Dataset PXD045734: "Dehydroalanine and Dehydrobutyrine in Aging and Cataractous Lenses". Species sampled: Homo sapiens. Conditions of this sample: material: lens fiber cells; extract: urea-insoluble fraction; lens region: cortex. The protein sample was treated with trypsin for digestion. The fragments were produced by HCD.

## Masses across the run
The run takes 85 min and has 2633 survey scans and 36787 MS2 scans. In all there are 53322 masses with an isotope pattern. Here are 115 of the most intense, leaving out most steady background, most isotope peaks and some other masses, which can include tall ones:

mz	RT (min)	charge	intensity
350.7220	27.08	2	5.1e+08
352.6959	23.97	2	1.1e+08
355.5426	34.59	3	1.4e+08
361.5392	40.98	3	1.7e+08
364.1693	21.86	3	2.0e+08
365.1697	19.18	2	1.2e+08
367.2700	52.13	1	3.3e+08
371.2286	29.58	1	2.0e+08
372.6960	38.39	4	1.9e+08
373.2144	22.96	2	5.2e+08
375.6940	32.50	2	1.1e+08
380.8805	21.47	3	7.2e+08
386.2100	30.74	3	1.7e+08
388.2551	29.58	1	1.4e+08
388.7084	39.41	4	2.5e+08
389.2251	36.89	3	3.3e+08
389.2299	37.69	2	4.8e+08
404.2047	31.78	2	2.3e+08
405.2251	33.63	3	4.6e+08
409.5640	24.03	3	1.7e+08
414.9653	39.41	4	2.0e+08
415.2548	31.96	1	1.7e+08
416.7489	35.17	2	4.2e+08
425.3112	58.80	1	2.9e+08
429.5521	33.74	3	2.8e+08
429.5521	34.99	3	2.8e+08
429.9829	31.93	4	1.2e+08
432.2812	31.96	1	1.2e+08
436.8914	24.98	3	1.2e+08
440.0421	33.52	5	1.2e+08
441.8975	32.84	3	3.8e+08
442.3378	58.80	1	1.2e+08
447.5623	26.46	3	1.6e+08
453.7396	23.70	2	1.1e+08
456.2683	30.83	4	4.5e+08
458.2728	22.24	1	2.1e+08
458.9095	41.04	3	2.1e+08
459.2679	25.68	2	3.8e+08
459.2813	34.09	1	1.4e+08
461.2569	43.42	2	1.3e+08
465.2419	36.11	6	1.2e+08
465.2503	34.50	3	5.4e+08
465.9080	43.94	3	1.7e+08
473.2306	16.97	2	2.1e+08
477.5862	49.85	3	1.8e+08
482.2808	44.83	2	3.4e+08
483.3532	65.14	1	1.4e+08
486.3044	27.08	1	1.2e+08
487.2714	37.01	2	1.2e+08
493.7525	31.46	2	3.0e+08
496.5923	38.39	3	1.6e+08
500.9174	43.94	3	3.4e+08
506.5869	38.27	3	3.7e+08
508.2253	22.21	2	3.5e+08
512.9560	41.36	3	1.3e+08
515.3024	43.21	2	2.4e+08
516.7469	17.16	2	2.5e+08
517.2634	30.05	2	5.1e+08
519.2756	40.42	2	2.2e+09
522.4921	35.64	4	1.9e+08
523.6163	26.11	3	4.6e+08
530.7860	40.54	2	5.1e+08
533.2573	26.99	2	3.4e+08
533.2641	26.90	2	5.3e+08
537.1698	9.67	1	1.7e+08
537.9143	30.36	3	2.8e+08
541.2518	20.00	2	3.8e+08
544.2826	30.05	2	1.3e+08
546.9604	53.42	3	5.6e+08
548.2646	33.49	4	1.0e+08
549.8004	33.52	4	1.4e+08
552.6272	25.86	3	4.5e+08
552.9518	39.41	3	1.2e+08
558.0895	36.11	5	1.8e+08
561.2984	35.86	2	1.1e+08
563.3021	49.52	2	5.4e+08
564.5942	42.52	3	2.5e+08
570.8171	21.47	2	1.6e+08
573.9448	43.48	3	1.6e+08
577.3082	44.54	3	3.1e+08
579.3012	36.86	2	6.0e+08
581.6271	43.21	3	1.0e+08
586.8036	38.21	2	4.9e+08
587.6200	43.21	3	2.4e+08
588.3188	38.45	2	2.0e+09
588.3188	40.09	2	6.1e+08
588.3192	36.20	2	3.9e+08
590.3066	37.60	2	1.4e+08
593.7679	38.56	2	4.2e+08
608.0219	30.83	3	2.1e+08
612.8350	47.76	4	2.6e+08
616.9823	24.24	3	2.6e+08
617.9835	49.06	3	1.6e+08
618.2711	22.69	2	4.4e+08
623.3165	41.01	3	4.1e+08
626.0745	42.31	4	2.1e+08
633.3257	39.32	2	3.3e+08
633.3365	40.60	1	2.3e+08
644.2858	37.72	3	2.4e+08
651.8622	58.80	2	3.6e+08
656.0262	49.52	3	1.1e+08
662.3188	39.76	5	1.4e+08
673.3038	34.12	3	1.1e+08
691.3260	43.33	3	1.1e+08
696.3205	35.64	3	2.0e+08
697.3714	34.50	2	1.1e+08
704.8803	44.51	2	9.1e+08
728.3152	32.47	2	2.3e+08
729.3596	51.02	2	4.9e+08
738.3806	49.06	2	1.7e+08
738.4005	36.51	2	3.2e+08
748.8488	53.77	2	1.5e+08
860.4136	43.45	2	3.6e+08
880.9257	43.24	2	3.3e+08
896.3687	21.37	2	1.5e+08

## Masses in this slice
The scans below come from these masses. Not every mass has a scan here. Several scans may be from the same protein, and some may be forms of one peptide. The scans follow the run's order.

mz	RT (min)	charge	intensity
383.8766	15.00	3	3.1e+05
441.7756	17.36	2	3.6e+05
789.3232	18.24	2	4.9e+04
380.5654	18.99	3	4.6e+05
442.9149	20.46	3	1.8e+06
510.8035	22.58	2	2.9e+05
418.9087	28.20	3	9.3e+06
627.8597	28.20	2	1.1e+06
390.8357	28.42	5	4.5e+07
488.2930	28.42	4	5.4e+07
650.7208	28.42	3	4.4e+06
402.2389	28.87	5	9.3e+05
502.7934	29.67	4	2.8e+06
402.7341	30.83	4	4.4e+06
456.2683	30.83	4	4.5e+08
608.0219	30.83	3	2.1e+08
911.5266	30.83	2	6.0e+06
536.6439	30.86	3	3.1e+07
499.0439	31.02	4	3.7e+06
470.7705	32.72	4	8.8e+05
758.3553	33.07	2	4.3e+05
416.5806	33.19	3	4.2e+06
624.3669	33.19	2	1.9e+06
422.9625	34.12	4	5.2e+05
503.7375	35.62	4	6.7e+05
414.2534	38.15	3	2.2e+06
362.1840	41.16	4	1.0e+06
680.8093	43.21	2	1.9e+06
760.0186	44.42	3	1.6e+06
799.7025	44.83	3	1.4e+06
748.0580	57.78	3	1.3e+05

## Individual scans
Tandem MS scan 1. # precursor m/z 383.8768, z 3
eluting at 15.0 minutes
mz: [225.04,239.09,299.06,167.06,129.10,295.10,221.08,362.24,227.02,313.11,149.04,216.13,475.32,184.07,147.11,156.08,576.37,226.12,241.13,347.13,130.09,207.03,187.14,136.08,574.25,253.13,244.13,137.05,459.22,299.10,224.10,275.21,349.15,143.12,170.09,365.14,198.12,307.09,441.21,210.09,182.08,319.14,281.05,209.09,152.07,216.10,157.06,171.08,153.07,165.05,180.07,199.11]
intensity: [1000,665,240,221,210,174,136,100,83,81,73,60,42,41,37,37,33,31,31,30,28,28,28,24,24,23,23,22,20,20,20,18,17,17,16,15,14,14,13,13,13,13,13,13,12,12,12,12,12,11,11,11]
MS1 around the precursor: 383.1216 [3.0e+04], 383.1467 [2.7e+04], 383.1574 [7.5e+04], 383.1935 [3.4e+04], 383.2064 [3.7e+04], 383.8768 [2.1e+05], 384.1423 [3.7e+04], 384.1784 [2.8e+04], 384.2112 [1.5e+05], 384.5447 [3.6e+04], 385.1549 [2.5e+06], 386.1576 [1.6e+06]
Likeliest peptide: DKNTDTLSKK (prob. 0.90)
Labelled peaks: 129.10 = y1-H2O, 130.09 = y1-NH3, 147.11 = y1, 171.08 = b3-NH3(2+), 216.13 = a2, 226.12 = b2-H2O, 244.13 = b2, 275.21 = y2, 362.24 = y3, 441.21 = b4-H2O, 459.22 = b4, 475.32 = y4, 574.25 = b5, 576.37 = y5

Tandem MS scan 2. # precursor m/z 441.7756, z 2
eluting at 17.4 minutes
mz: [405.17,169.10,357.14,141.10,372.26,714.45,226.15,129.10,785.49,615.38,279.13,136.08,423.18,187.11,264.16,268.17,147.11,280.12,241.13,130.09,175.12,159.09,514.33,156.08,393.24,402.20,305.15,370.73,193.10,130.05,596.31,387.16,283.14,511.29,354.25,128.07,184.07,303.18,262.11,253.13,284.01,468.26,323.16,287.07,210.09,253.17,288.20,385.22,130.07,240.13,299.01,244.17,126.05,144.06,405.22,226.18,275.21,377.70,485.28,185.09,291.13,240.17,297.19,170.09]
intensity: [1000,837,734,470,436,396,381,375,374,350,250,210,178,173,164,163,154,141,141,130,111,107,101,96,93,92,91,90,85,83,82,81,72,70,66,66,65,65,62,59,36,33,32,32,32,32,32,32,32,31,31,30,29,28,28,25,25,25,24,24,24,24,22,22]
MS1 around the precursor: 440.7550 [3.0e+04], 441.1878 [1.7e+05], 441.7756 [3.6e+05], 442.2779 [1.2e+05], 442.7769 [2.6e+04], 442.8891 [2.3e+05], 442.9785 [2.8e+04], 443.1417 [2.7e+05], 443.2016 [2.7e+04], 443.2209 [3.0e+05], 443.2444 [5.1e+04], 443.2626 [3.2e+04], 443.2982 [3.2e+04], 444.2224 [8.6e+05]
Likeliest peptide: PAVTAAPKK (prob. 0.99)
Labelled peaks: 129.10 = y1-H2O, 130.09 = y1-NH3, 141.10 = a2, 147.11 = y1, 169.10 = b2, 240.13 = int AAP, 240.17 = a3, 268.17 = b3, 275.21 = y2, 297.19 = int APK, 354.25 = y3-H2O, 372.26 = y3, 511.29 = b6, 514.33 = y5, 615.38 = y6, 714.45 = y7, 785.49 = y8

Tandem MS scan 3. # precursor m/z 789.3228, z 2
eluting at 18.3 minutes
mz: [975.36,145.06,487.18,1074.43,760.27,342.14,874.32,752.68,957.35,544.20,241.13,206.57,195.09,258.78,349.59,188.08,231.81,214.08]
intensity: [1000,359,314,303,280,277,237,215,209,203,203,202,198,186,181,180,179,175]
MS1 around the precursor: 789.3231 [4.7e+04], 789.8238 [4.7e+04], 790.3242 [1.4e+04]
Likeliest peptide: GSSGSQVTNSEGHSED (prob. 0.90)
Labelled peaks: 145.06 = b2, 195.09 = int GH, 214.08 = b3-H2O, 487.18 = y4, 544.20 = y5, 760.27 = y7, 874.32 = y8, 957.35 = y9-H2O, 975.36 = y9, 1074.43 = y10

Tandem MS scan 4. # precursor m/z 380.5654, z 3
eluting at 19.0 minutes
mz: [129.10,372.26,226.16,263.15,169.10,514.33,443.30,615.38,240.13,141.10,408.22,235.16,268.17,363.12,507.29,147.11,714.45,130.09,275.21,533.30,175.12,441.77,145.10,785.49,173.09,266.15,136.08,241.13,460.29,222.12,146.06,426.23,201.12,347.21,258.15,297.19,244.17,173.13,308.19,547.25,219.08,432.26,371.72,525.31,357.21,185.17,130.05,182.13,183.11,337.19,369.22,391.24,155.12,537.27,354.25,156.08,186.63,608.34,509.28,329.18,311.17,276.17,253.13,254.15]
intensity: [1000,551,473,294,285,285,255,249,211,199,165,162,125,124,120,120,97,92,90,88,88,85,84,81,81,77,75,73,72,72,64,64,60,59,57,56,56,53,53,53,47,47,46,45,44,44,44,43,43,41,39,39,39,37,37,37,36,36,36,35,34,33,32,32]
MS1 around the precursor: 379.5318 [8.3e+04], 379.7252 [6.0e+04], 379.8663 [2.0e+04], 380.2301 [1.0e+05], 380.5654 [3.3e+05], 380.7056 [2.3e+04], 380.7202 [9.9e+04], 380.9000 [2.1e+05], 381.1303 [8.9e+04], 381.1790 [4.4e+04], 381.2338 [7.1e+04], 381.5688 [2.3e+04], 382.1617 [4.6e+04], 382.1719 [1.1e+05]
Relative to scan 2, the neutral mass is about 257.14 Da heavier. Shared peaks include scan 2's y1, y2, y3, y5, y6, y7 and y8. Shifted by that mass: scan 2's b2 to 426.23 (b4 here), b3 to 525.31 (b5 here).
Likeliest peptide: EKPAVTAAPKK (prob. 0.99)
Labelled peaks: 129.10 = y1-H2O, 130.09 = y1-NH3, 145.10 = int TA-CO, 147.11 = y1, 169.10 = b3-H2O(2+), 173.09 = int TA, 173.13 = int VT-CO, 183.11 = int VT-H2O, 186.63 = y3(2+), 201.12 = int VT, 226.16 = int KP, 240.13 = b2-H2O, 254.15 = b5-H2O(2+), 258.15 = b2, 268.17 = int PAV, 275.21 = y2, 297.19 = int KPA, 308.19 = y6(2+), 337.19 = b3-H2O, 354.25 = y3-H2O, 372.26 = y3, 408.22 = b4-H2O, 426.23 = b4, 441.77 = y9(2+), 443.30 = y4, 507.29 = b5-H2O, 514.33 = y5, 525.31 = b5, 608.34 = b6-H2O, 615.38 = y6, 714.45 = y7, 785.49 = y8

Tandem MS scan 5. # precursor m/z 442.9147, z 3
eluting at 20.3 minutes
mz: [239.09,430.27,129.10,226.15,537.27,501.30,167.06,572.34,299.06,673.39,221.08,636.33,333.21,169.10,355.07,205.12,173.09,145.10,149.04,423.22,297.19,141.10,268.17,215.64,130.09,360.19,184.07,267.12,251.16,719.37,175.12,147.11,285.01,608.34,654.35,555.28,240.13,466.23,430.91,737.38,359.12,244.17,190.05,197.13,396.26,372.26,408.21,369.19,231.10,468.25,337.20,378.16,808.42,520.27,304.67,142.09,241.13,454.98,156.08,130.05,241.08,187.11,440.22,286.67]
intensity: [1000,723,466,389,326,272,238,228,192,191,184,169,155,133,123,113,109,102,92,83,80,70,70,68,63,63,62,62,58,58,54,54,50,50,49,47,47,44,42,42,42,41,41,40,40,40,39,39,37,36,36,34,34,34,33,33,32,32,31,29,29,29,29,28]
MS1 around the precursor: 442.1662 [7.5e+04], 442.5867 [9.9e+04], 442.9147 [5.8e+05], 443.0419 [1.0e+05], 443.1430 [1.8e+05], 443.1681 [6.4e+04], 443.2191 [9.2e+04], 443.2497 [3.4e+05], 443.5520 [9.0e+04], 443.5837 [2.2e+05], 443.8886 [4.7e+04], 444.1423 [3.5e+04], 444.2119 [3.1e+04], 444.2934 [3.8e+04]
Likeliest peptide: EEKPAVTAAPK[Carboxymethyl]K (prob. 0.75); alternatively none of these (prob. 0.25)
Labelled peaks: 129.10 = y1-H2O, 130.09 = y1-NH3, 147.11 = y1, 215.64 = y3(2+), 231.10 = a2, 240.13 = int AAP, 241.08 = b2-H2O, 251.16 = y4(2+), 268.17 = int PAV, 286.67 = y5(2+), 297.19 = int KPA, 333.21 = y2, 337.20 = y6(2+), 369.19 = b7-H2O(2+), 396.26 = int KPAV, 430.27 = y3, 466.23 = b4-H2O, 501.30 = y4, 537.27 = b5-H2O, 555.28 = b5, 572.34 = y5, 636.33 = b6-H2O, 654.35 = b6, 673.39 = y6, 737.38 = b7-H2O, 808.42 = b8-H2O

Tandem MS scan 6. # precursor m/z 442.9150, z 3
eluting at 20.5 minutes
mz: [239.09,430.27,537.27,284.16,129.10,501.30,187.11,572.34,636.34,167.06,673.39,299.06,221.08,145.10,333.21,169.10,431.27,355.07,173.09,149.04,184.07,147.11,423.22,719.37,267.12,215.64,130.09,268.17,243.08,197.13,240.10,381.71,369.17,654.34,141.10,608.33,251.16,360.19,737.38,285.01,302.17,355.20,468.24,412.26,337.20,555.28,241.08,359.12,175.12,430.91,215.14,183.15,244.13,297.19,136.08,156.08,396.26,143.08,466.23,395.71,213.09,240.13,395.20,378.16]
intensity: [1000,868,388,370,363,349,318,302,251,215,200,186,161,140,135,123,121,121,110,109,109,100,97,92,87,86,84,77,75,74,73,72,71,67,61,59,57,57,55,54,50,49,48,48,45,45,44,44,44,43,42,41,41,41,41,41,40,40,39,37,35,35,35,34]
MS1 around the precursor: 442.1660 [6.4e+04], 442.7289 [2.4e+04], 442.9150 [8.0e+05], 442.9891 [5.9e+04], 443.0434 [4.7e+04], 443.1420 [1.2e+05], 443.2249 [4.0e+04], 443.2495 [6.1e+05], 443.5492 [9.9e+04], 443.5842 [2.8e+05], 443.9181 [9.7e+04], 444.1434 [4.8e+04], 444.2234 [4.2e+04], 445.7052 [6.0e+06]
Likeliest peptide: EEKPAVTAAPK[Carboxymethyl]K (prob. 0.75); alternatively none of these (prob. 0.25)
Labelled peaks: 129.10 = y1-H2O, 130.09 = y1-NH3, 147.11 = y1, 215.64 = y3(2+), 240.13 = int AAP, 241.08 = b2-H2O, 244.13 = int TAA, 251.16 = y4(2+), 268.17 = int PAV, 297.19 = int KPA, 333.21 = y2, 337.20 = y6(2+), 355.20 = int EKP, 369.17 = b3-H2O, 396.26 = int KPAV, 412.26 = y3-H2O, 430.27 = y3, 466.23 = b4-H2O, 501.30 = y4, 537.27 = b5-H2O, 555.28 = b5, 572.34 = y5, 636.34 = b6-H2O, 654.34 = b6, 673.39 = y6, 737.38 = b7-H2O

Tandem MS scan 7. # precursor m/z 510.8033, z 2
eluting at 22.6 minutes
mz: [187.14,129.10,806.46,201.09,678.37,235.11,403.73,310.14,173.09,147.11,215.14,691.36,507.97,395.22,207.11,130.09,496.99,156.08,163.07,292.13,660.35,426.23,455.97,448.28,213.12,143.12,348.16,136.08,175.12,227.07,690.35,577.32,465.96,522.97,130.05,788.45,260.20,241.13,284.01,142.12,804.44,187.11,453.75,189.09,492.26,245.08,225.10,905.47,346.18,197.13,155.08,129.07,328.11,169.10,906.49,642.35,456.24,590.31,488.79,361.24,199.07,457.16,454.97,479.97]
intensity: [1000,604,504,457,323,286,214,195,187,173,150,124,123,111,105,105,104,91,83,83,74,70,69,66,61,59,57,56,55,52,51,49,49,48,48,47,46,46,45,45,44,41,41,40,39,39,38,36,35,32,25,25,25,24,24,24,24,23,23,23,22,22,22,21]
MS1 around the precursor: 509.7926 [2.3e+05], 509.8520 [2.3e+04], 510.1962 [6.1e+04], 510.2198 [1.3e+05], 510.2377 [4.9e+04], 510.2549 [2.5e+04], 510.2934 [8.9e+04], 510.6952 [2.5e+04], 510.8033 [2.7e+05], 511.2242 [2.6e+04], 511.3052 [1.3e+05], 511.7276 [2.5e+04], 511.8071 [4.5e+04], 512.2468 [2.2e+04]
Likeliest peptide: TIKTESTLK (prob. 0.99)
Labelled peaks: 129.10 = y1-H2O, 130.09 = y1-NH3, 147.11 = y1, 187.14 = a2, 189.09 = int ST, 197.13 = b2-H2O, 215.14 = b2, 260.20 = y2, 361.24 = y3, 395.22 = y7-NH3(2+), 403.73 = y7(2+), 448.28 = y4, 577.32 = y5, 642.35 = b6-H2O, 660.35 = b6, 678.37 = y6, 788.45 = y7-H2O, 806.46 = y7

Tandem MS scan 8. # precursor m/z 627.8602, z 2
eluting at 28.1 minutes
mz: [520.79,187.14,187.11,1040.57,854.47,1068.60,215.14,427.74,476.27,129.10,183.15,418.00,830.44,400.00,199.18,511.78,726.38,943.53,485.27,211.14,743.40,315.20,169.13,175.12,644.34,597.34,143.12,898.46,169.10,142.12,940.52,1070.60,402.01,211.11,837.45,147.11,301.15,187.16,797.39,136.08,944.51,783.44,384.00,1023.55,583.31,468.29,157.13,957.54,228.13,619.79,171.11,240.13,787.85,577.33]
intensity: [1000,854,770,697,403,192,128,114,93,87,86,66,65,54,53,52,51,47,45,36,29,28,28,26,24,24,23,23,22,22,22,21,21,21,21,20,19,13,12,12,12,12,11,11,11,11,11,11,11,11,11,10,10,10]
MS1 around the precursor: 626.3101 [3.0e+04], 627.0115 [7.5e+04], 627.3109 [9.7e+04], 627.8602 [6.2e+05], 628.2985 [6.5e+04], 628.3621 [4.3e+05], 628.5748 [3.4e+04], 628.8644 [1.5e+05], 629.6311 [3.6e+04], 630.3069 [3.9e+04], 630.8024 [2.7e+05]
Likeliest peptide: TIPITREEKPA (prob. 0.99)
Labelled peaks: 169.10 = y2-H2O, 183.15 = int IP-CO, 187.11 = y2, 187.14 = a2, 211.14 = int IP, 215.14 = b2, 315.20 = y3, 468.29 = int PITR, 511.78 = y9-H2O(2+), 520.79 = y9(2+), 577.33 = y10(2+), 597.34 = int PITRE, 726.38 = int PITREE, 830.44 = y7, 943.53 = y8, 1023.55 = y9-NH3, 1040.57 = y9, 1068.60 = b9

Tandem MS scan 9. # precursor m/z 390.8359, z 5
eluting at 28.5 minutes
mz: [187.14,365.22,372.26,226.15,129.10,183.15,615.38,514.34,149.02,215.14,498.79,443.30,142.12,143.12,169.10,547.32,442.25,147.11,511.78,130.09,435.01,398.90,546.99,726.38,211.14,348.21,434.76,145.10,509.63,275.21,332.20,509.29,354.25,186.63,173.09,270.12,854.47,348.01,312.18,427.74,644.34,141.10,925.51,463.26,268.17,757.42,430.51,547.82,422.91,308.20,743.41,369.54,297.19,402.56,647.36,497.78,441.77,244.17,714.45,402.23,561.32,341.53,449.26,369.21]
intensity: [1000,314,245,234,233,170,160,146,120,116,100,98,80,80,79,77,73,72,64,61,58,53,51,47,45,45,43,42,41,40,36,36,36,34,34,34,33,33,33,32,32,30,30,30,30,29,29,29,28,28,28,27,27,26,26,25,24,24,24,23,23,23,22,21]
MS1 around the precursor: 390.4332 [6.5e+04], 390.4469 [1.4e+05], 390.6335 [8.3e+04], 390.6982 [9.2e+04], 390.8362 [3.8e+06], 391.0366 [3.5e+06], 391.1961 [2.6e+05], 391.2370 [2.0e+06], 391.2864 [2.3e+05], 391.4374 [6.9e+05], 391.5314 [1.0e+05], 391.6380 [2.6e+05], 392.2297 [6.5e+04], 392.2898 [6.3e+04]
Compared with scan 4, this peptide measures about 810.47 Da heavier. The peaks in common include that scan's y3, y3(2+), y4, y5, y6, y6(2+), y7 and y9(2+).
Likeliest peptide: TIPITREEKPAVTAAPKK (prob. 0.99)
Labelled peaks: 129.10 = y1-H2O, 130.09 = y1-NH3, 141.10 = int PA-CO, 145.10 = int TA-CO, 147.11 = y1, 169.10 = int PA, 173.09 = int TA, 183.15 = int IP-CO, 186.63 = y3(2+), 187.14 = a2, 211.14 = int IP, 215.14 = b2, 226.15 = int KP, 268.17 = int PAV, 275.21 = y2, 297.19 = int KPA, 308.20 = y6(2+), 348.01 = y16(5+), 348.21 = y16(5+) M+1, 354.25 = y3-H2O, 372.26 = y3, 441.77 = y9(2+), 443.30 = y4, 509.29 = y14(3+), 509.63 = y14(3+) M+1, 514.34 = y5, 546.99 = y15(3+), 547.32 = y15(3+) M+1, 615.38 = y6, 714.45 = y7, 726.38 = int PITREE

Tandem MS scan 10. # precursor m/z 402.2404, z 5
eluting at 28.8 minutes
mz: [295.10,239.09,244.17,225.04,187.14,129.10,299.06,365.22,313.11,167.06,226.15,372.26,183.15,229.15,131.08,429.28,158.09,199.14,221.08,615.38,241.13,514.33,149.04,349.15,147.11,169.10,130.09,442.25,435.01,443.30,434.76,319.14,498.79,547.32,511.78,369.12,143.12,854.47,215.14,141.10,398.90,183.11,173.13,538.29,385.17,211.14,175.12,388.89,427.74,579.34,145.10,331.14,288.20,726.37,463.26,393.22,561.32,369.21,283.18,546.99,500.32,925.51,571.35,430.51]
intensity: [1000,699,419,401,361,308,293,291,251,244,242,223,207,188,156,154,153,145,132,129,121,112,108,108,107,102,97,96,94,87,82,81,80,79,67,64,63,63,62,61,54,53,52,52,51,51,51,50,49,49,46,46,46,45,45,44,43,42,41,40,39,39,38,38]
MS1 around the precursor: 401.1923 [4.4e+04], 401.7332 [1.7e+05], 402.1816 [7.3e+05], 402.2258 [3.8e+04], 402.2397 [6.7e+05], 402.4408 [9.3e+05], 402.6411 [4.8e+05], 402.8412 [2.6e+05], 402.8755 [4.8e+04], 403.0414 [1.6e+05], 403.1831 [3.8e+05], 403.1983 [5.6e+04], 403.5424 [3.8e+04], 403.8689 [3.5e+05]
Likeliest peptide: [Carbamidomethyl]-TIPITREEKPAVTAAPKK (prob. 0.15); alternatively TIPITREEK[Carbamidomethyl]PAVTAAPKK (prob. 0.10); alternatively none of these (prob. 0.75)
Labelled peaks under the best match: 129.10 = y1-H2O, 130.09 = y1-NH3, 131.08 = a1, 147.11 = y1, 244.17 = a2, 372.26 = y3, 443.30 = y4, 514.33 = y5, 546.99 = y15(3+), 547.32 = y15(3+) M+1, 579.34 = y16(3+), 615.38 = y6

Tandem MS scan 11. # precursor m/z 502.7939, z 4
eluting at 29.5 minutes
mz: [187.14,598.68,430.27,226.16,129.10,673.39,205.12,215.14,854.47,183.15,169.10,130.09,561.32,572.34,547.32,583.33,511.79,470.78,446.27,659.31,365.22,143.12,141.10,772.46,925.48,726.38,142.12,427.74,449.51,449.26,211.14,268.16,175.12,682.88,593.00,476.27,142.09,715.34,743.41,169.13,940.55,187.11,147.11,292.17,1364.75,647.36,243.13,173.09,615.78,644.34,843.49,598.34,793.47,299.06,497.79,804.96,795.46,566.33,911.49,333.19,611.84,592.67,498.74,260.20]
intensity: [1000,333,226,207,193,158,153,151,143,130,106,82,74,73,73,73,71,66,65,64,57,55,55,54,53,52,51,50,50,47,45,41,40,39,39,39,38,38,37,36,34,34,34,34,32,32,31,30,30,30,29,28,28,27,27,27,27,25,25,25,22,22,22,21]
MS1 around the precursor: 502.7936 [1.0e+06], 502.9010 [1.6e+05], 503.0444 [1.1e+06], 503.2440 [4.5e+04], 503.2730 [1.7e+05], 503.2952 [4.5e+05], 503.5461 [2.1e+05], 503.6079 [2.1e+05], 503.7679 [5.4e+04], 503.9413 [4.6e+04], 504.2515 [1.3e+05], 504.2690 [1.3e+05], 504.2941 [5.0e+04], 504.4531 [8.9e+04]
Relative to scan 9, this peptide measures about 58.00 Da heavier. The peaks in common include scan 9's b2 and y1. Shifted by that mass, divided by the ion's charge: scan 9's y3 to 430.27, y5 to 572.34, y6 to 673.39, y7 to 772.46, y9(2+) to 470.78.
Likeliest peptide: TIPITREEKPAVTAAPK[Carboxymethyl]K (prob. 0.70); alternatively none of these (prob. 0.30)
Labelled peaks: 129.10 = y1-H2O, 130.09 = y1-NH3, 141.10 = int PA-CO, 147.11 = y1, 169.10 = int PA, 173.09 = int TA, 183.15 = int IP-CO, 187.14 = a2, 211.14 = int IP, 215.14 = b2, 226.16 = int KP, 268.16 = int PAV, 430.27 = y3, 449.26 = y16(4+), 449.51 = y16(4+) M+1, 470.78 = y9(2+), 566.33 = y15(3+), 572.34 = y5, 583.33 = b10(2+), 598.68 = y16(3+), 673.39 = y6, 726.38 = int PITREE, 772.46 = y7, 843.49 = y8, 940.55 = y9

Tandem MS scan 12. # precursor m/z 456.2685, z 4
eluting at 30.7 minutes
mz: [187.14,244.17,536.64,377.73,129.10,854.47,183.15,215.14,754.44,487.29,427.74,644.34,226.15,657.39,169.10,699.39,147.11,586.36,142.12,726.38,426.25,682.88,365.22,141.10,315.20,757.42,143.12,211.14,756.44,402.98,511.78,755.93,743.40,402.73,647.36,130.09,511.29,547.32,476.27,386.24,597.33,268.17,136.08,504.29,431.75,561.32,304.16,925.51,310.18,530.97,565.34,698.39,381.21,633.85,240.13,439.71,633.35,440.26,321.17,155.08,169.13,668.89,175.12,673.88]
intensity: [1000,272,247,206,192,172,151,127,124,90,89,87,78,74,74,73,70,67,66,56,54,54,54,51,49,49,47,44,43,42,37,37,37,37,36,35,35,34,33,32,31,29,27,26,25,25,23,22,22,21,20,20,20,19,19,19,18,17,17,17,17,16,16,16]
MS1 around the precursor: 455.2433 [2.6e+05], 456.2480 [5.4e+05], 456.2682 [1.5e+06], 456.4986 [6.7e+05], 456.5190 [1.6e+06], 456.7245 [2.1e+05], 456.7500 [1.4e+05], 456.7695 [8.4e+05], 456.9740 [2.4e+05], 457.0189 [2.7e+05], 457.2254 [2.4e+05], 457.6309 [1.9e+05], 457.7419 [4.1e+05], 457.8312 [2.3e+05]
Compared with scan 9, this peptide measures about 128.10 Da lighter. The peaks in common include scan 9's b2 and y1. Moved by the same mass: scan 9's y3 to 244.17 (y2 here), y4 to 315.20 (y3 here), y5 to 386.24 (y4 here), y6 to 487.29 (y5 here), y7 to 586.36 (y6 here).
Likeliest peptide: TIPITREEKPAVTAAPK (prob. 0.99)
Labelled peaks: 129.10 = y1-H2O, 130.09 = y1-NH3, 141.10 = int PA-CO, 147.11 = y1, 169.10 = int PA, 183.15 = int IP-CO, 187.14 = a2, 211.14 = int IP, 215.14 = b2, 226.15 = y2-H2O, 240.13 = int AAP, 244.17 = y2, 268.17 = int PAV, 315.20 = y3, 377.73 = y8(2+), 386.24 = y4, 402.73 = y15(4+), 402.98 = y15(4+) M+1, 487.29 = y5, 504.29 = y14(3+), 511.29 = int PAVTAA, 536.64 = y15(3+), 586.36 = y6, 597.33 = int PITRE, 657.39 = y7, 699.39 = y13(2+), 726.38 = int PITREE, 754.44 = y8, 755.93 = y14(2+), 756.44 = y14(2+) M+1

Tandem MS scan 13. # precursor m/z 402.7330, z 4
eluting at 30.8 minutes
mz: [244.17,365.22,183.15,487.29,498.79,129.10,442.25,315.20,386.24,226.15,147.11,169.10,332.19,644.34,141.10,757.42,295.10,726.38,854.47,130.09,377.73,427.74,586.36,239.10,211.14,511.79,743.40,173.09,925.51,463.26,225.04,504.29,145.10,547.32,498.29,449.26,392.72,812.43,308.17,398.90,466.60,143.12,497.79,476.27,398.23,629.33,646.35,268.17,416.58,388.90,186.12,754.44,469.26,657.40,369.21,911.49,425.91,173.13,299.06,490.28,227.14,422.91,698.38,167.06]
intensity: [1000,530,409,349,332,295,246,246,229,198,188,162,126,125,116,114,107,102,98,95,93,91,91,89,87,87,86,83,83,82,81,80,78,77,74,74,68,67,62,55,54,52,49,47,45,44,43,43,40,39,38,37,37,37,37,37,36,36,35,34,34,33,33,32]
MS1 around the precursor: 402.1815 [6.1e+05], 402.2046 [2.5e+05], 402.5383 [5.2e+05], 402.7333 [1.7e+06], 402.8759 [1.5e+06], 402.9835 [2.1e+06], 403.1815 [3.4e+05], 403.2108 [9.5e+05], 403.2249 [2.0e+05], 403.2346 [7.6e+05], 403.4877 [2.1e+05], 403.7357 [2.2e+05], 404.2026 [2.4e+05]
Compared with scan 12, this peptide measures about 214.14 Da lighter. The two peak together, so the shorter may have broken off the longer in the ion source. The peaks in common include scan 12's y3, y4, y5, y6, y7, y8, y8(2+) and y14(3+).
Likeliest peptide: PITREEKPAVTAAPK (prob. 0.99)
Labelled peaks: 129.10 = y1-H2O, 130.09 = y1-NH3, 141.10 = int PA-CO, 145.10 = int TA-CO, 147.11 = y1, 169.10 = int PA, 173.09 = int TA, 183.15 = a2, 211.14 = b2, 226.15 = y2-H2O, 227.14 = y2-NH3, 244.17 = y2, 268.17 = int PAV, 315.20 = y3, 377.73 = y8(2+), 386.24 = y4, 398.23 = precursor-H2O(4+), 427.74 = b7(2+), 466.60 = y13(3+), 476.27 = b8(2+), 487.29 = y5, 497.79 = y10-NH3(2+), 504.29 = y14(3+), 511.79 = b9(2+), 586.36 = y6, 657.40 = y7, 698.38 = a6, 726.38 = b6, 754.44 = y8, 854.47 = b7

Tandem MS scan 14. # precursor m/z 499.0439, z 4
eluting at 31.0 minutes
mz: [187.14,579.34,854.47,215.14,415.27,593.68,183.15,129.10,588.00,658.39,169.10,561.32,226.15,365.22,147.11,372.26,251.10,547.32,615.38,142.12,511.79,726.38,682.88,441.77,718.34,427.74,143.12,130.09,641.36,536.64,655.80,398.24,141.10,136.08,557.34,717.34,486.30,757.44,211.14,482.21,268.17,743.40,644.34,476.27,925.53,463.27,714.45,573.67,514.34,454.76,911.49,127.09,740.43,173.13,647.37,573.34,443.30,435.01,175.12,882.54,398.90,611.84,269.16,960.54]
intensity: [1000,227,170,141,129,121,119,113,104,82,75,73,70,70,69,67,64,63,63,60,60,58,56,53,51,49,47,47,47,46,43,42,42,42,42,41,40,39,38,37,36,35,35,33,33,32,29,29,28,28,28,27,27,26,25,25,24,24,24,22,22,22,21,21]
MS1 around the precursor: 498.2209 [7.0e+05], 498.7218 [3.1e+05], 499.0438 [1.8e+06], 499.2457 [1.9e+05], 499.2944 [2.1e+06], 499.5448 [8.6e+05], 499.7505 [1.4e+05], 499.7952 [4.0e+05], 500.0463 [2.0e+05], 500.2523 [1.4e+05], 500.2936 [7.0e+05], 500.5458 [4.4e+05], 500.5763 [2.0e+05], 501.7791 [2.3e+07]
Likeliest peptide: none found

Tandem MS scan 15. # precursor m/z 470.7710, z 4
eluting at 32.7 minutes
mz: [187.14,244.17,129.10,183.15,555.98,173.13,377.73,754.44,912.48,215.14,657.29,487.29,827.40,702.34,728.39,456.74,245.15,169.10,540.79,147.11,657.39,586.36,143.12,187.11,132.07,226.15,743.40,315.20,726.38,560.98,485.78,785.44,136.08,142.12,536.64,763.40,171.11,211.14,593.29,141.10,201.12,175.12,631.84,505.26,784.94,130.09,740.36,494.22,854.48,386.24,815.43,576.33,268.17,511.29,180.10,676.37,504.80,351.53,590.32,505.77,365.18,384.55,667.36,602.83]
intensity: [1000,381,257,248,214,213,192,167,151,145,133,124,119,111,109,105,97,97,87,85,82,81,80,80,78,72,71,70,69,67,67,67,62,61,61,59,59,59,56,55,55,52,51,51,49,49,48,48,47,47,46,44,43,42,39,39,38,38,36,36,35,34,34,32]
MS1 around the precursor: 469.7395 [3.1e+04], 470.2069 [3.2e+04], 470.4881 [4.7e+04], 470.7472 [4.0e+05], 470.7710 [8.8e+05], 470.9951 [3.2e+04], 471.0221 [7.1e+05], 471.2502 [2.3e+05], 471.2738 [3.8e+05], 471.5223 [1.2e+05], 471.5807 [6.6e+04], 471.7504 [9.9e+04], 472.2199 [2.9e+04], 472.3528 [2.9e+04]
Relative to scan 12, this peptide measures about 58.01 Da heavier. Recurring here: scan 12's y2, y3, y4, y5, y6, y7, y8 and y8(2+). Shifted by that mass, divided by the ion's charge: scan 12's y13(2+) to 728.39, y14(2+) to 784.94, y15(3+) to 555.98.
Likeliest peptide: TIPITREEK[Carboxymethyl]PAVTAAPK (prob. 0.70); alternatively none of these (prob. 0.30)
Labelled peaks: 129.10 = y1-H2O, 130.09 = y1-NH3, 141.10 = int PA-CO, 143.12 = int AV-CO, 147.11 = y1, 169.10 = int PA, 171.11 = int AV, 173.13 = int VT-CO, 183.15 = int IP-CO, 187.14 = a2, 201.12 = int VT, 211.14 = int IP, 215.14 = b2, 226.15 = y2-H2O, 244.17 = y2, 268.17 = int PAV, 315.20 = y3, 377.73 = y8(2+), 386.24 = y4, 487.29 = y5, 511.29 = int PAVTAA, 555.98 = y15(3+), 586.36 = y6, 657.39 = y7, 726.38 = int PITREE, 728.39 = y13(2+), 754.44 = y8, 784.94 = y14(2+), 785.44 = y14(2+) M+1

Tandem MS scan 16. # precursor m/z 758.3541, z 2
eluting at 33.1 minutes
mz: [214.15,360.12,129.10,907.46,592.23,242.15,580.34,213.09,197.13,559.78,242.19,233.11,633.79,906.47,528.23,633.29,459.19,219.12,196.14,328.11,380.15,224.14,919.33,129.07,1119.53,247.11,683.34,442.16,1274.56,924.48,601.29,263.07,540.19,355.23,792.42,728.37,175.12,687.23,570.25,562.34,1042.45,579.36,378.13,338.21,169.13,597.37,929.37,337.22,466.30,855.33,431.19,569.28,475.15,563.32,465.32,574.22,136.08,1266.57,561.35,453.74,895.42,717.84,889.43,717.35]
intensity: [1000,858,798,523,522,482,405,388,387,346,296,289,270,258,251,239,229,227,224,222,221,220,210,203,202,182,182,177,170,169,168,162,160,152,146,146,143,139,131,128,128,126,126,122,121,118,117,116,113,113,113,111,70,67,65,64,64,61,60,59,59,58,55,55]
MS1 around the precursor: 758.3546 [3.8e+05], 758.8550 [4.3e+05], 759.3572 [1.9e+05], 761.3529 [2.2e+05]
Likeliest peptide: QILKNPDDPDM[Oxidation]VD (prob. 0.99)
Labelled peaks: 213.09 = int PD, 214.15 = a2, 219.12 = int M[Oxidation]V-CO, 224.14 = b2-H2O, 233.11 = y2, 242.15 = b2, 242.19 = int LK, 247.11 = int M[Oxidation]V, 263.07 = int DM[Oxidation], 328.11 = int PDD, 337.22 = b3-H2O, 338.21 = b3-NH3, 355.23 = b3, 360.12 = int PDM[Oxidation], 380.15 = y3, 442.16 = int NPDD, 453.74 = b8-H2O(2+), 459.19 = int PDM[Oxidation]V, 465.32 = b4-H2O, 466.30 = b4-NH3, 475.15 = int DPDM[Oxidation], 528.23 = y5-CH4SO, 540.19 = int PDDPD, 559.78 = b10-H2O(2+), 574.22 = y5-H2O, 579.36 = b5-H2O, 580.34 = b5-NH3, 592.23 = y5, 597.37 = b5, 633.29 = b11-H2O(2+), 633.79 = b11-H2O(2+) M+1, 687.23 = int PDDPDM[Oxidation], 792.42 = b7-NH3, 855.33 = y8-CH4SO, 906.47 = b8-H2O, 907.46 = b8-NH3, 919.33 = y8, 924.48 = b8, 1119.53 = b10-NH3, 1266.57 = b11-NH3, 1274.56 = y11

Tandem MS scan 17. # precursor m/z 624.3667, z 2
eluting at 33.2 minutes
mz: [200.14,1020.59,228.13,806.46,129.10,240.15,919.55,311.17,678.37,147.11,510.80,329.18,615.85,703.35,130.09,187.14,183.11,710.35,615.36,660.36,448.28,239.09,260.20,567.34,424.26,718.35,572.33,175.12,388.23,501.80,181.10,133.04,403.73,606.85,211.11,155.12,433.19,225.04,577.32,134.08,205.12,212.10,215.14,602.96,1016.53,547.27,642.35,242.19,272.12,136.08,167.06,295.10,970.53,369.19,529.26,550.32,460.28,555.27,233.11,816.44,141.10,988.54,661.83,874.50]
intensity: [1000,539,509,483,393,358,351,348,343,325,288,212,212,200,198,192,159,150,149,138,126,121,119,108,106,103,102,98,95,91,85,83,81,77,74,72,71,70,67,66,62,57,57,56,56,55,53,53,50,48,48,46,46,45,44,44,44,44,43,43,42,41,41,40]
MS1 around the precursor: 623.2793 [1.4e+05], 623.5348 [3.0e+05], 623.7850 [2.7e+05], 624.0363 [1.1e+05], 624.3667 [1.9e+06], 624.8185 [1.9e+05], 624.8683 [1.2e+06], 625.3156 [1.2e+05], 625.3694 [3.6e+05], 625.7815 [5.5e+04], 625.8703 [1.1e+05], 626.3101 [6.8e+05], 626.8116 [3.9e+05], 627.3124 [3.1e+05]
Relative to scan 7, this peptide measures about 227.13 Da heavier. Recurring here: that scan's y1, y2, y4, y5, y6, y7 and y7(2+).
Likeliest peptide: NLTIKTESTLK (prob. 0.99)
Labelled peaks: 129.10 = y1-H2O, 130.09 = y1-NH3, 147.11 = y1, 187.14 = int LT-CO, 200.14 = a2, 211.11 = b2-NH3, 215.14 = int LT, 228.13 = b2, 242.19 = y2-H2O, 260.20 = y2, 311.17 = b3-H2O, 329.18 = b3, 403.73 = y7(2+), 424.26 = b4-H2O, 448.28 = y4, 460.28 = y8(2+), 501.80 = y9-H2O(2+), 510.80 = y9(2+), 567.34 = y10(2+), 577.32 = y5, 615.36 = precursor-H2O(2+), 615.85 = precursor-NH3(2+), 660.36 = y6-H2O, 678.37 = y6, 806.46 = y7, 919.55 = y8, 1020.59 = y9

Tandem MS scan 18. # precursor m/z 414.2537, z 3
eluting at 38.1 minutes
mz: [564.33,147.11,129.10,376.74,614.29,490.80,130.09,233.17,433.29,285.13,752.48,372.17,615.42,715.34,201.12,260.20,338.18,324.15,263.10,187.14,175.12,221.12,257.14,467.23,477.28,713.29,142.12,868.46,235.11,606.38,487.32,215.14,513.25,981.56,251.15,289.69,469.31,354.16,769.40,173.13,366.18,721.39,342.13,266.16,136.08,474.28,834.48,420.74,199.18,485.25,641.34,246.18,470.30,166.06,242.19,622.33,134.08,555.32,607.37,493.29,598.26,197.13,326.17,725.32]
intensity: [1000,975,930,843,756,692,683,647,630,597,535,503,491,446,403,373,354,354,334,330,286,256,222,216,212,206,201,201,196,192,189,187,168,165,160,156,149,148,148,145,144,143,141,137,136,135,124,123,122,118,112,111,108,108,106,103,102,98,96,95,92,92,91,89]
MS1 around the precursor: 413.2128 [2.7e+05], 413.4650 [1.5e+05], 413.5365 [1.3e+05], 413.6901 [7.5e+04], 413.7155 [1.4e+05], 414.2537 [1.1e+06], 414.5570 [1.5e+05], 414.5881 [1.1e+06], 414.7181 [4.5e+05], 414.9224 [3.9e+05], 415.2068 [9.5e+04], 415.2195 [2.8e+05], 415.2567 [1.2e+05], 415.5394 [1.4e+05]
Likeliest peptide: LFDIHKQVLK (prob. 0.99)
Labelled peaks: 129.10 = y1-H2O, 130.09 = y1-NH3, 147.11 = y1, 233.17 = a2, 235.11 = int FD-CO, 242.19 = y2-H2O, 251.15 = int IH, 260.20 = y2, 263.10 = int FD, 266.16 = int HK, 366.18 = int DIH, 376.74 = y6(2+), 433.29 = y7(2+), 469.31 = y4-H2O, 470.30 = y4-NH3, 487.32 = y4, 490.80 = y8(2+), 493.29 = int HKQV, 513.25 = int FDIH, 555.32 = y9-H2O(2+), 564.33 = y9(2+), 615.42 = y5, 752.48 = y6, 981.56 = b8

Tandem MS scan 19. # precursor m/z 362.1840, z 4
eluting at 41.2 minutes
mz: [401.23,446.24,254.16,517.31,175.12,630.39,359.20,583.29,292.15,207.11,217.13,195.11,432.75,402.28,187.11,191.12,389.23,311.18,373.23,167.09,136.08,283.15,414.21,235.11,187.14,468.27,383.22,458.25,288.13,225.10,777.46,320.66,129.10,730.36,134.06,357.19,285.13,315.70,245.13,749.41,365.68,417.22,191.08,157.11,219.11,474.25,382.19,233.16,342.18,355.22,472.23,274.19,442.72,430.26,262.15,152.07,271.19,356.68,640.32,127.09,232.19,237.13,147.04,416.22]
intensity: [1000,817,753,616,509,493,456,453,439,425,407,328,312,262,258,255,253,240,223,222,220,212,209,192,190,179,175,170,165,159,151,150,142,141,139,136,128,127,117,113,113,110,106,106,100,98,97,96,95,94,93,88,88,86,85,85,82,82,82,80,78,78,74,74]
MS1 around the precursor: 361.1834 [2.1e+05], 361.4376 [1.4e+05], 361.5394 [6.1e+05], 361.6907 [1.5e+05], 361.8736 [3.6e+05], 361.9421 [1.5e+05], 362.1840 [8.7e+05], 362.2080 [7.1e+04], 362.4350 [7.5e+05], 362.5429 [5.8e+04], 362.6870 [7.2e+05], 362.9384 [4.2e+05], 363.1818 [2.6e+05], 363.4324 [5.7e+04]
Likeliest peptide: AFGPGLQGGSAGSP[Oxidation]AR (prob. 0.30); alternatively none of these (prob. 0.70)
Labelled peaks: 157.11 = y1-H2O, 175.12 = y1, 191.12 = a2, 219.11 = b2, 342.18 = y3-NH3, 359.20 = y3, 446.24 = y4

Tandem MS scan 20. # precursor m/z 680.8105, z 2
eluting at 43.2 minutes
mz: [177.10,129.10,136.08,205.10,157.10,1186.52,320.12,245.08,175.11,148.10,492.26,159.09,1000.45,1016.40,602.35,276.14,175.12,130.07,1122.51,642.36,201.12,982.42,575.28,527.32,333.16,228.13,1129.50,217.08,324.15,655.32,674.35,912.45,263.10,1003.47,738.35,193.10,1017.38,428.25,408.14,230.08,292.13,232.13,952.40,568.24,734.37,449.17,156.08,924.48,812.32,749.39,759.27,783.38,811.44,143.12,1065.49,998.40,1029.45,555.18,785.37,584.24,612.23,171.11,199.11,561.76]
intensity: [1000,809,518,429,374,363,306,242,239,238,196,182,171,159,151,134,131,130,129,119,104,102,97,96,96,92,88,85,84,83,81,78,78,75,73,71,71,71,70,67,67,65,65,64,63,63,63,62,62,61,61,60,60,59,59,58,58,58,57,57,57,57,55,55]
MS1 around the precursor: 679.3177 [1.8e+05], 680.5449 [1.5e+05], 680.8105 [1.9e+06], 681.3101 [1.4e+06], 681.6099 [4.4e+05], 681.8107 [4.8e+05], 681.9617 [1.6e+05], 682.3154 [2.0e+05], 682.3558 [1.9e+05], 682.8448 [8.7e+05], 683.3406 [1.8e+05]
Likeliest peptide: GFDEYM[Oxidation]KELGVG (prob. 0.99)
Labelled peaks: 136.08 = imm. Y, 143.12 = int LG-CO, 157.10 = y2-H2O, 171.11 = int LG, 175.11 = y2, 177.10 = a2, 205.10 = b2, 217.08 = int DE-CO, 232.13 = y3, 245.08 = int DE, 263.10 = int FD, 276.14 = int M[Oxidation]K, 292.13 = a3, 320.12 = b3, 408.14 = int DEY, 428.25 = int KELG, 449.17 = b4, 555.18 = int DEYM[Oxidation], 568.24 = int EYM[Oxidation]K, 584.24 = a5, 602.35 = y6, 612.23 = b5, 749.39 = y7, 759.27 = b6, 912.45 = y8, 952.40 = b8-CH4SO, 998.40 = b8-H2O, 1016.40 = b8, 1122.51 = b10-CH4SO, 1129.50 = b9, 1186.52 = b10

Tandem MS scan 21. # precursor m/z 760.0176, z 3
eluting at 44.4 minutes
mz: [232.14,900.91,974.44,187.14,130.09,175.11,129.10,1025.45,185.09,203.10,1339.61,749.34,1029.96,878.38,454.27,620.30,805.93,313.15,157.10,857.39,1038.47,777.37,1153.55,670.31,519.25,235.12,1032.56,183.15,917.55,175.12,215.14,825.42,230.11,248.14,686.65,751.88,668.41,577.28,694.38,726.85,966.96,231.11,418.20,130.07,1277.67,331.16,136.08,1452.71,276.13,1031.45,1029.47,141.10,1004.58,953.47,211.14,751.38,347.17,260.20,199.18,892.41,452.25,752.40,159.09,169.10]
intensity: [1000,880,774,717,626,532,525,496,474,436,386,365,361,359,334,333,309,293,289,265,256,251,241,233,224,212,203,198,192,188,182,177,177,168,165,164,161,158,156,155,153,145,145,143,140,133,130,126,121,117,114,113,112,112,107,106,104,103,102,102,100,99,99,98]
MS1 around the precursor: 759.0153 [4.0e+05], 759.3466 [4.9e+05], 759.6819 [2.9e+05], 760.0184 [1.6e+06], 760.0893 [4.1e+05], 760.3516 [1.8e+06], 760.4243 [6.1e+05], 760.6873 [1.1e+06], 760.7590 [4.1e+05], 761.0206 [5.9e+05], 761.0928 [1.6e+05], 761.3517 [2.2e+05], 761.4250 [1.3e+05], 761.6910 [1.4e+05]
Likeliest peptide: TTQFSC[Carbamidomethyl]TLGEKFEETTADGR (prob. 0.99)
Labelled peaks: 175.11 = a2, 175.12 = y1, 185.09 = b2-H2O, 187.14 = int TL-CO, 203.10 = b2, 215.14 = int TL, 230.11 = int TQ, 232.14 = y2, 248.14 = int QF-CO, 276.13 = int QF, 313.15 = b3-H2O, 331.16 = b3, 347.17 = y3, 418.20 = y4, 519.25 = y5, 577.28 = y10(2+), 620.30 = y6, 670.31 = y12(2+), 726.85 = y13(2+), 749.34 = y7, 777.37 = y14(2+), 857.39 = y15(2+), 878.38 = y8, 900.91 = y16(2+), 974.44 = y17(2+), 1025.45 = y9, 1029.47 = y18-H2O(2+), 1029.96 = y18-NH3(2+), 1038.47 = y18(2+), 1153.55 = y10, 1339.61 = y12, 1452.71 = y13

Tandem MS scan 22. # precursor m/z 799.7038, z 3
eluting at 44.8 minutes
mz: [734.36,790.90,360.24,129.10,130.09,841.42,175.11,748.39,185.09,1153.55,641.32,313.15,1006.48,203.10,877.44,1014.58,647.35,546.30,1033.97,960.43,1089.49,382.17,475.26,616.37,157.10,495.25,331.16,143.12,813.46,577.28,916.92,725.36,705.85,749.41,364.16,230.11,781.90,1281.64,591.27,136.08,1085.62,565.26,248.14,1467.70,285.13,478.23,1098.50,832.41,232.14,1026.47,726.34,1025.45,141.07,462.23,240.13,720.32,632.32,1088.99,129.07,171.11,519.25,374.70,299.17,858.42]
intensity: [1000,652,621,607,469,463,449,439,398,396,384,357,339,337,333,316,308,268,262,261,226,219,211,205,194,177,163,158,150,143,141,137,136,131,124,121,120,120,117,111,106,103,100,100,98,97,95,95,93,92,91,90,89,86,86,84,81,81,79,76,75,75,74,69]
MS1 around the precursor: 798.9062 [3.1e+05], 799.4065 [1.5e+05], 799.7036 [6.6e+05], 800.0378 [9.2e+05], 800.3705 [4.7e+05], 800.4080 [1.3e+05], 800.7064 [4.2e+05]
Compared with scan 21, the neutral mass is about 119.06 Da heavier. Shared peaks include scan 21's b2 and b3. Moved by the same mass, divided by the ion's charge: that scan's y15(2+) to 916.92 (y16(2+) here), y16(2+) to 960.43 (y17(2+) here), y17(2+) to 1033.97 (y18(2+) here).
Likeliest peptide: TTQFSC[Trioxidation]TLGEKFEETTADGRK (prob. 0.90)
Labelled peaks: 129.10 = y1-H2O, 130.09 = y1-NH3, 143.12 = int LG-CO, 171.11 = int LG, 175.11 = a2, 185.09 = b2-H2O, 203.10 = b2, 230.11 = int TQ, 313.15 = b3-H2O, 331.16 = b3, 360.24 = y3, 374.70 = y7(2+), 462.23 = int GEKF, 475.26 = y4, 478.23 = b4, 546.30 = y5, 565.26 = b5, 577.28 = y10(2+), 632.32 = y11-H2O(2+), 641.32 = y11(2+), 647.35 = y6, 705.85 = y12(2+), 725.36 = y13-H2O(2+), 734.36 = y13(2+), 748.39 = y7, 781.90 = y14-H2O(2+), 790.90 = y14(2+), 832.41 = y15-H2O(2+), 841.42 = y15(2+), 877.44 = y8, 916.92 = y16(2+), 960.43 = y17(2+), 1006.48 = y9, 1025.45 = y18-NH3(2+), 1033.97 = y18(2+), 1088.99 = y19-H2O(2+), 1089.49 = y19-NH3(2+), 1153.55 = y10, 1281.64 = y11, 1467.70 = y13

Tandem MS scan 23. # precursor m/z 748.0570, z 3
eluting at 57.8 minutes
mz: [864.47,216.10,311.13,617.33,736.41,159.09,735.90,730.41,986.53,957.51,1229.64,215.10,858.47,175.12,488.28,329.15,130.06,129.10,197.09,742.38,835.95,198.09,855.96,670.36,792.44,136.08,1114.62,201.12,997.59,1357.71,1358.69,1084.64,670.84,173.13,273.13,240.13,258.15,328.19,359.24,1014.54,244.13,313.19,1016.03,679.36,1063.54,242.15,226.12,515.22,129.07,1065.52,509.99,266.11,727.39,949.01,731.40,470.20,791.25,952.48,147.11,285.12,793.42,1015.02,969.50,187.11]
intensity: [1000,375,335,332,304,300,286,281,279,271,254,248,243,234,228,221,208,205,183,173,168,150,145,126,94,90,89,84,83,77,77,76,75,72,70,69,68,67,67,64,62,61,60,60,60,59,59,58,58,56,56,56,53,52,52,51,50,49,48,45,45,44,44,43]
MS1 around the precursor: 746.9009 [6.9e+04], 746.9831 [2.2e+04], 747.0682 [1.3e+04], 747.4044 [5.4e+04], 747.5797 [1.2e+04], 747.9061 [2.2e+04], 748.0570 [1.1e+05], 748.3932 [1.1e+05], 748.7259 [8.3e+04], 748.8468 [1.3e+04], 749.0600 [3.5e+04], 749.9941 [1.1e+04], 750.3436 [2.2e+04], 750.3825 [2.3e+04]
Likeliest peptide: [Acetyl]-ATNWGSLLQDKQQLEELAR (prob. 0.99)
Labelled peaks: 159.09 = imm. W, 173.13 = int SL-CO, 175.12 = y1, 187.11 = a2, 197.09 = b2-H2O, 198.09 = int TN-H2O, 201.12 = int SL, 215.10 = b2, 216.10 = int TN, 240.13 = int GSL-H2O, 242.15 = int LQ, 244.13 = int DK, 258.15 = int GSL, 311.13 = b3-H2O, 329.15 = b3, 359.24 = y3, 488.28 = y4, 515.22 = b4, 617.33 = y5, 670.36 = y11-H2O(2+), 670.84 = y11-NH3(2+), 679.36 = y11(2+), 727.39 = y12-NH3(2+), 730.41 = y6, 735.90 = y12(2+), 736.41 = y12(2+) M+1, 742.38 = precursor-NH3(3+), 792.44 = y13(2+), 835.95 = y14(2+), 855.96 = y15-NH3(2+), 858.47 = y7, 864.47 = y15(2+), 949.01 = y16-NH3(2+), 957.51 = y16(2+), 969.50 = y8-NH3, 986.53 = y8, 1014.54 = y17(2+), 1114.62 = y9, 1229.64 = y10, 1357.71 = y11

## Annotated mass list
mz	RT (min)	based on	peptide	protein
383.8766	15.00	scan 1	DKNTDTLSKK	FLG, a contaminant
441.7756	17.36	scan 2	PAVTAAPKK	CRYAB
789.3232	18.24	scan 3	GSSGSQVTNSEGHSED	FLG, a contaminant
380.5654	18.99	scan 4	EKPAVTAAPKK	CRYAB
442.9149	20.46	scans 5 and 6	EEKPAVTAAPK[Carboxymethyl]K (uncertain)	CRYAB, if the peptide is right
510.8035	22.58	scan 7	TIKTESTLK	FABP5 (or a close relative)
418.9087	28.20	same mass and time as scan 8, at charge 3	TIPITREEKPA	CRYAB
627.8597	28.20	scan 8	TIPITREEKPA	CRYAB
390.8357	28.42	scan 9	TIPITREEKPAVTAAPKK	CRYAB
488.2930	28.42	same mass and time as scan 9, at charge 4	TIPITREEKPAVTAAPKK	CRYAB
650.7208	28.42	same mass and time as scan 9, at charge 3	TIPITREEKPAVTAAPKK	CRYAB
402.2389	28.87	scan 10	[Carbamidomethyl]-TIPITREEKPAVTAAPKK (only a guess)	CRYAB, if the peptide is right
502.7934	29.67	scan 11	TIPITREEKPAVTAAPK[Carboxymethyl]K (uncertain)	CRYAB, if the peptide is right
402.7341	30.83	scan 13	PITREEKPAVTAAPK	CRYAB
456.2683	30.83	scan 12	TIPITREEKPAVTAAPK	CRYAB
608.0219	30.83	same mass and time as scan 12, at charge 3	TIPITREEKPAVTAAPK	CRYAB
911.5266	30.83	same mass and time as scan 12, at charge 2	TIPITREEKPAVTAAPK	CRYAB
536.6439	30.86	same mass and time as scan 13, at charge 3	PITREEKPAVTAAPK	CRYAB
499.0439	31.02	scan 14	unknown	-
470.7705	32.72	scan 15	TIPITREEK[Carboxymethyl]PAVTAAPK (uncertain)	CRYAB, if the peptide is right
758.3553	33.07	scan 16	QILKNPDDPDM[Oxidation]VD	FLG, a contaminant
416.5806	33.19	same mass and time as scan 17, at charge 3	NLTIKTESTLK	FABP5 (or a close relative)
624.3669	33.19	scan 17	NLTIKTESTLK	FABP5 (or a close relative)
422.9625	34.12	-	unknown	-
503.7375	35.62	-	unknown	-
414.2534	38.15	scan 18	LFDIHKQVLK	GSS
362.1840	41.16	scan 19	AFGPGLQGGSAGSP[Oxidation]AR (only a guess)	FLNA, if the peptide is right
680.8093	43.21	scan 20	GFDEYM[Oxidation]KELGVG	FABP5
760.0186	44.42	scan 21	TTQFSC[Carbamidomethyl]TLGEKFEETTADGR	FABP5
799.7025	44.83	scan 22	TTQFSC[Trioxidation]TLGEKFEETTADGRK	FABP5
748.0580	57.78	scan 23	[Acetyl]-ATNWGSLLQDKQQLEELAR	GSS

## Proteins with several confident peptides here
- Scans 1, 3 and 16: 3 peptides of Filaggrin (FLG, P20930), a common contaminant. These scans cover residues 22-31, 43-55 and 1389-1404 of its 4061 residues.
- Scans 2, 4, 8, 9, 12 and 13: 6 peptides of Alpha-crystallin B chain (CRYAB, P02511). These scans cover residues 158-175 of its 175 residues. Scans 5, 6, 10, 11 and 15 may belong here too.
- Scans 7, 17, 20, 21 and 22: 5 peptides of Fatty acid-binding protein 5 (FABP5, Q01469). These scans cover residues 18-29 and 51-82 of its 135 residues. 2 of the peptides could also come from a close relative.
- Scans 18 and 23: 2 peptides of Glutathione synthetase (GSS, P48637). These scans cover residues 2-20 and 103-112 of its 474 residues.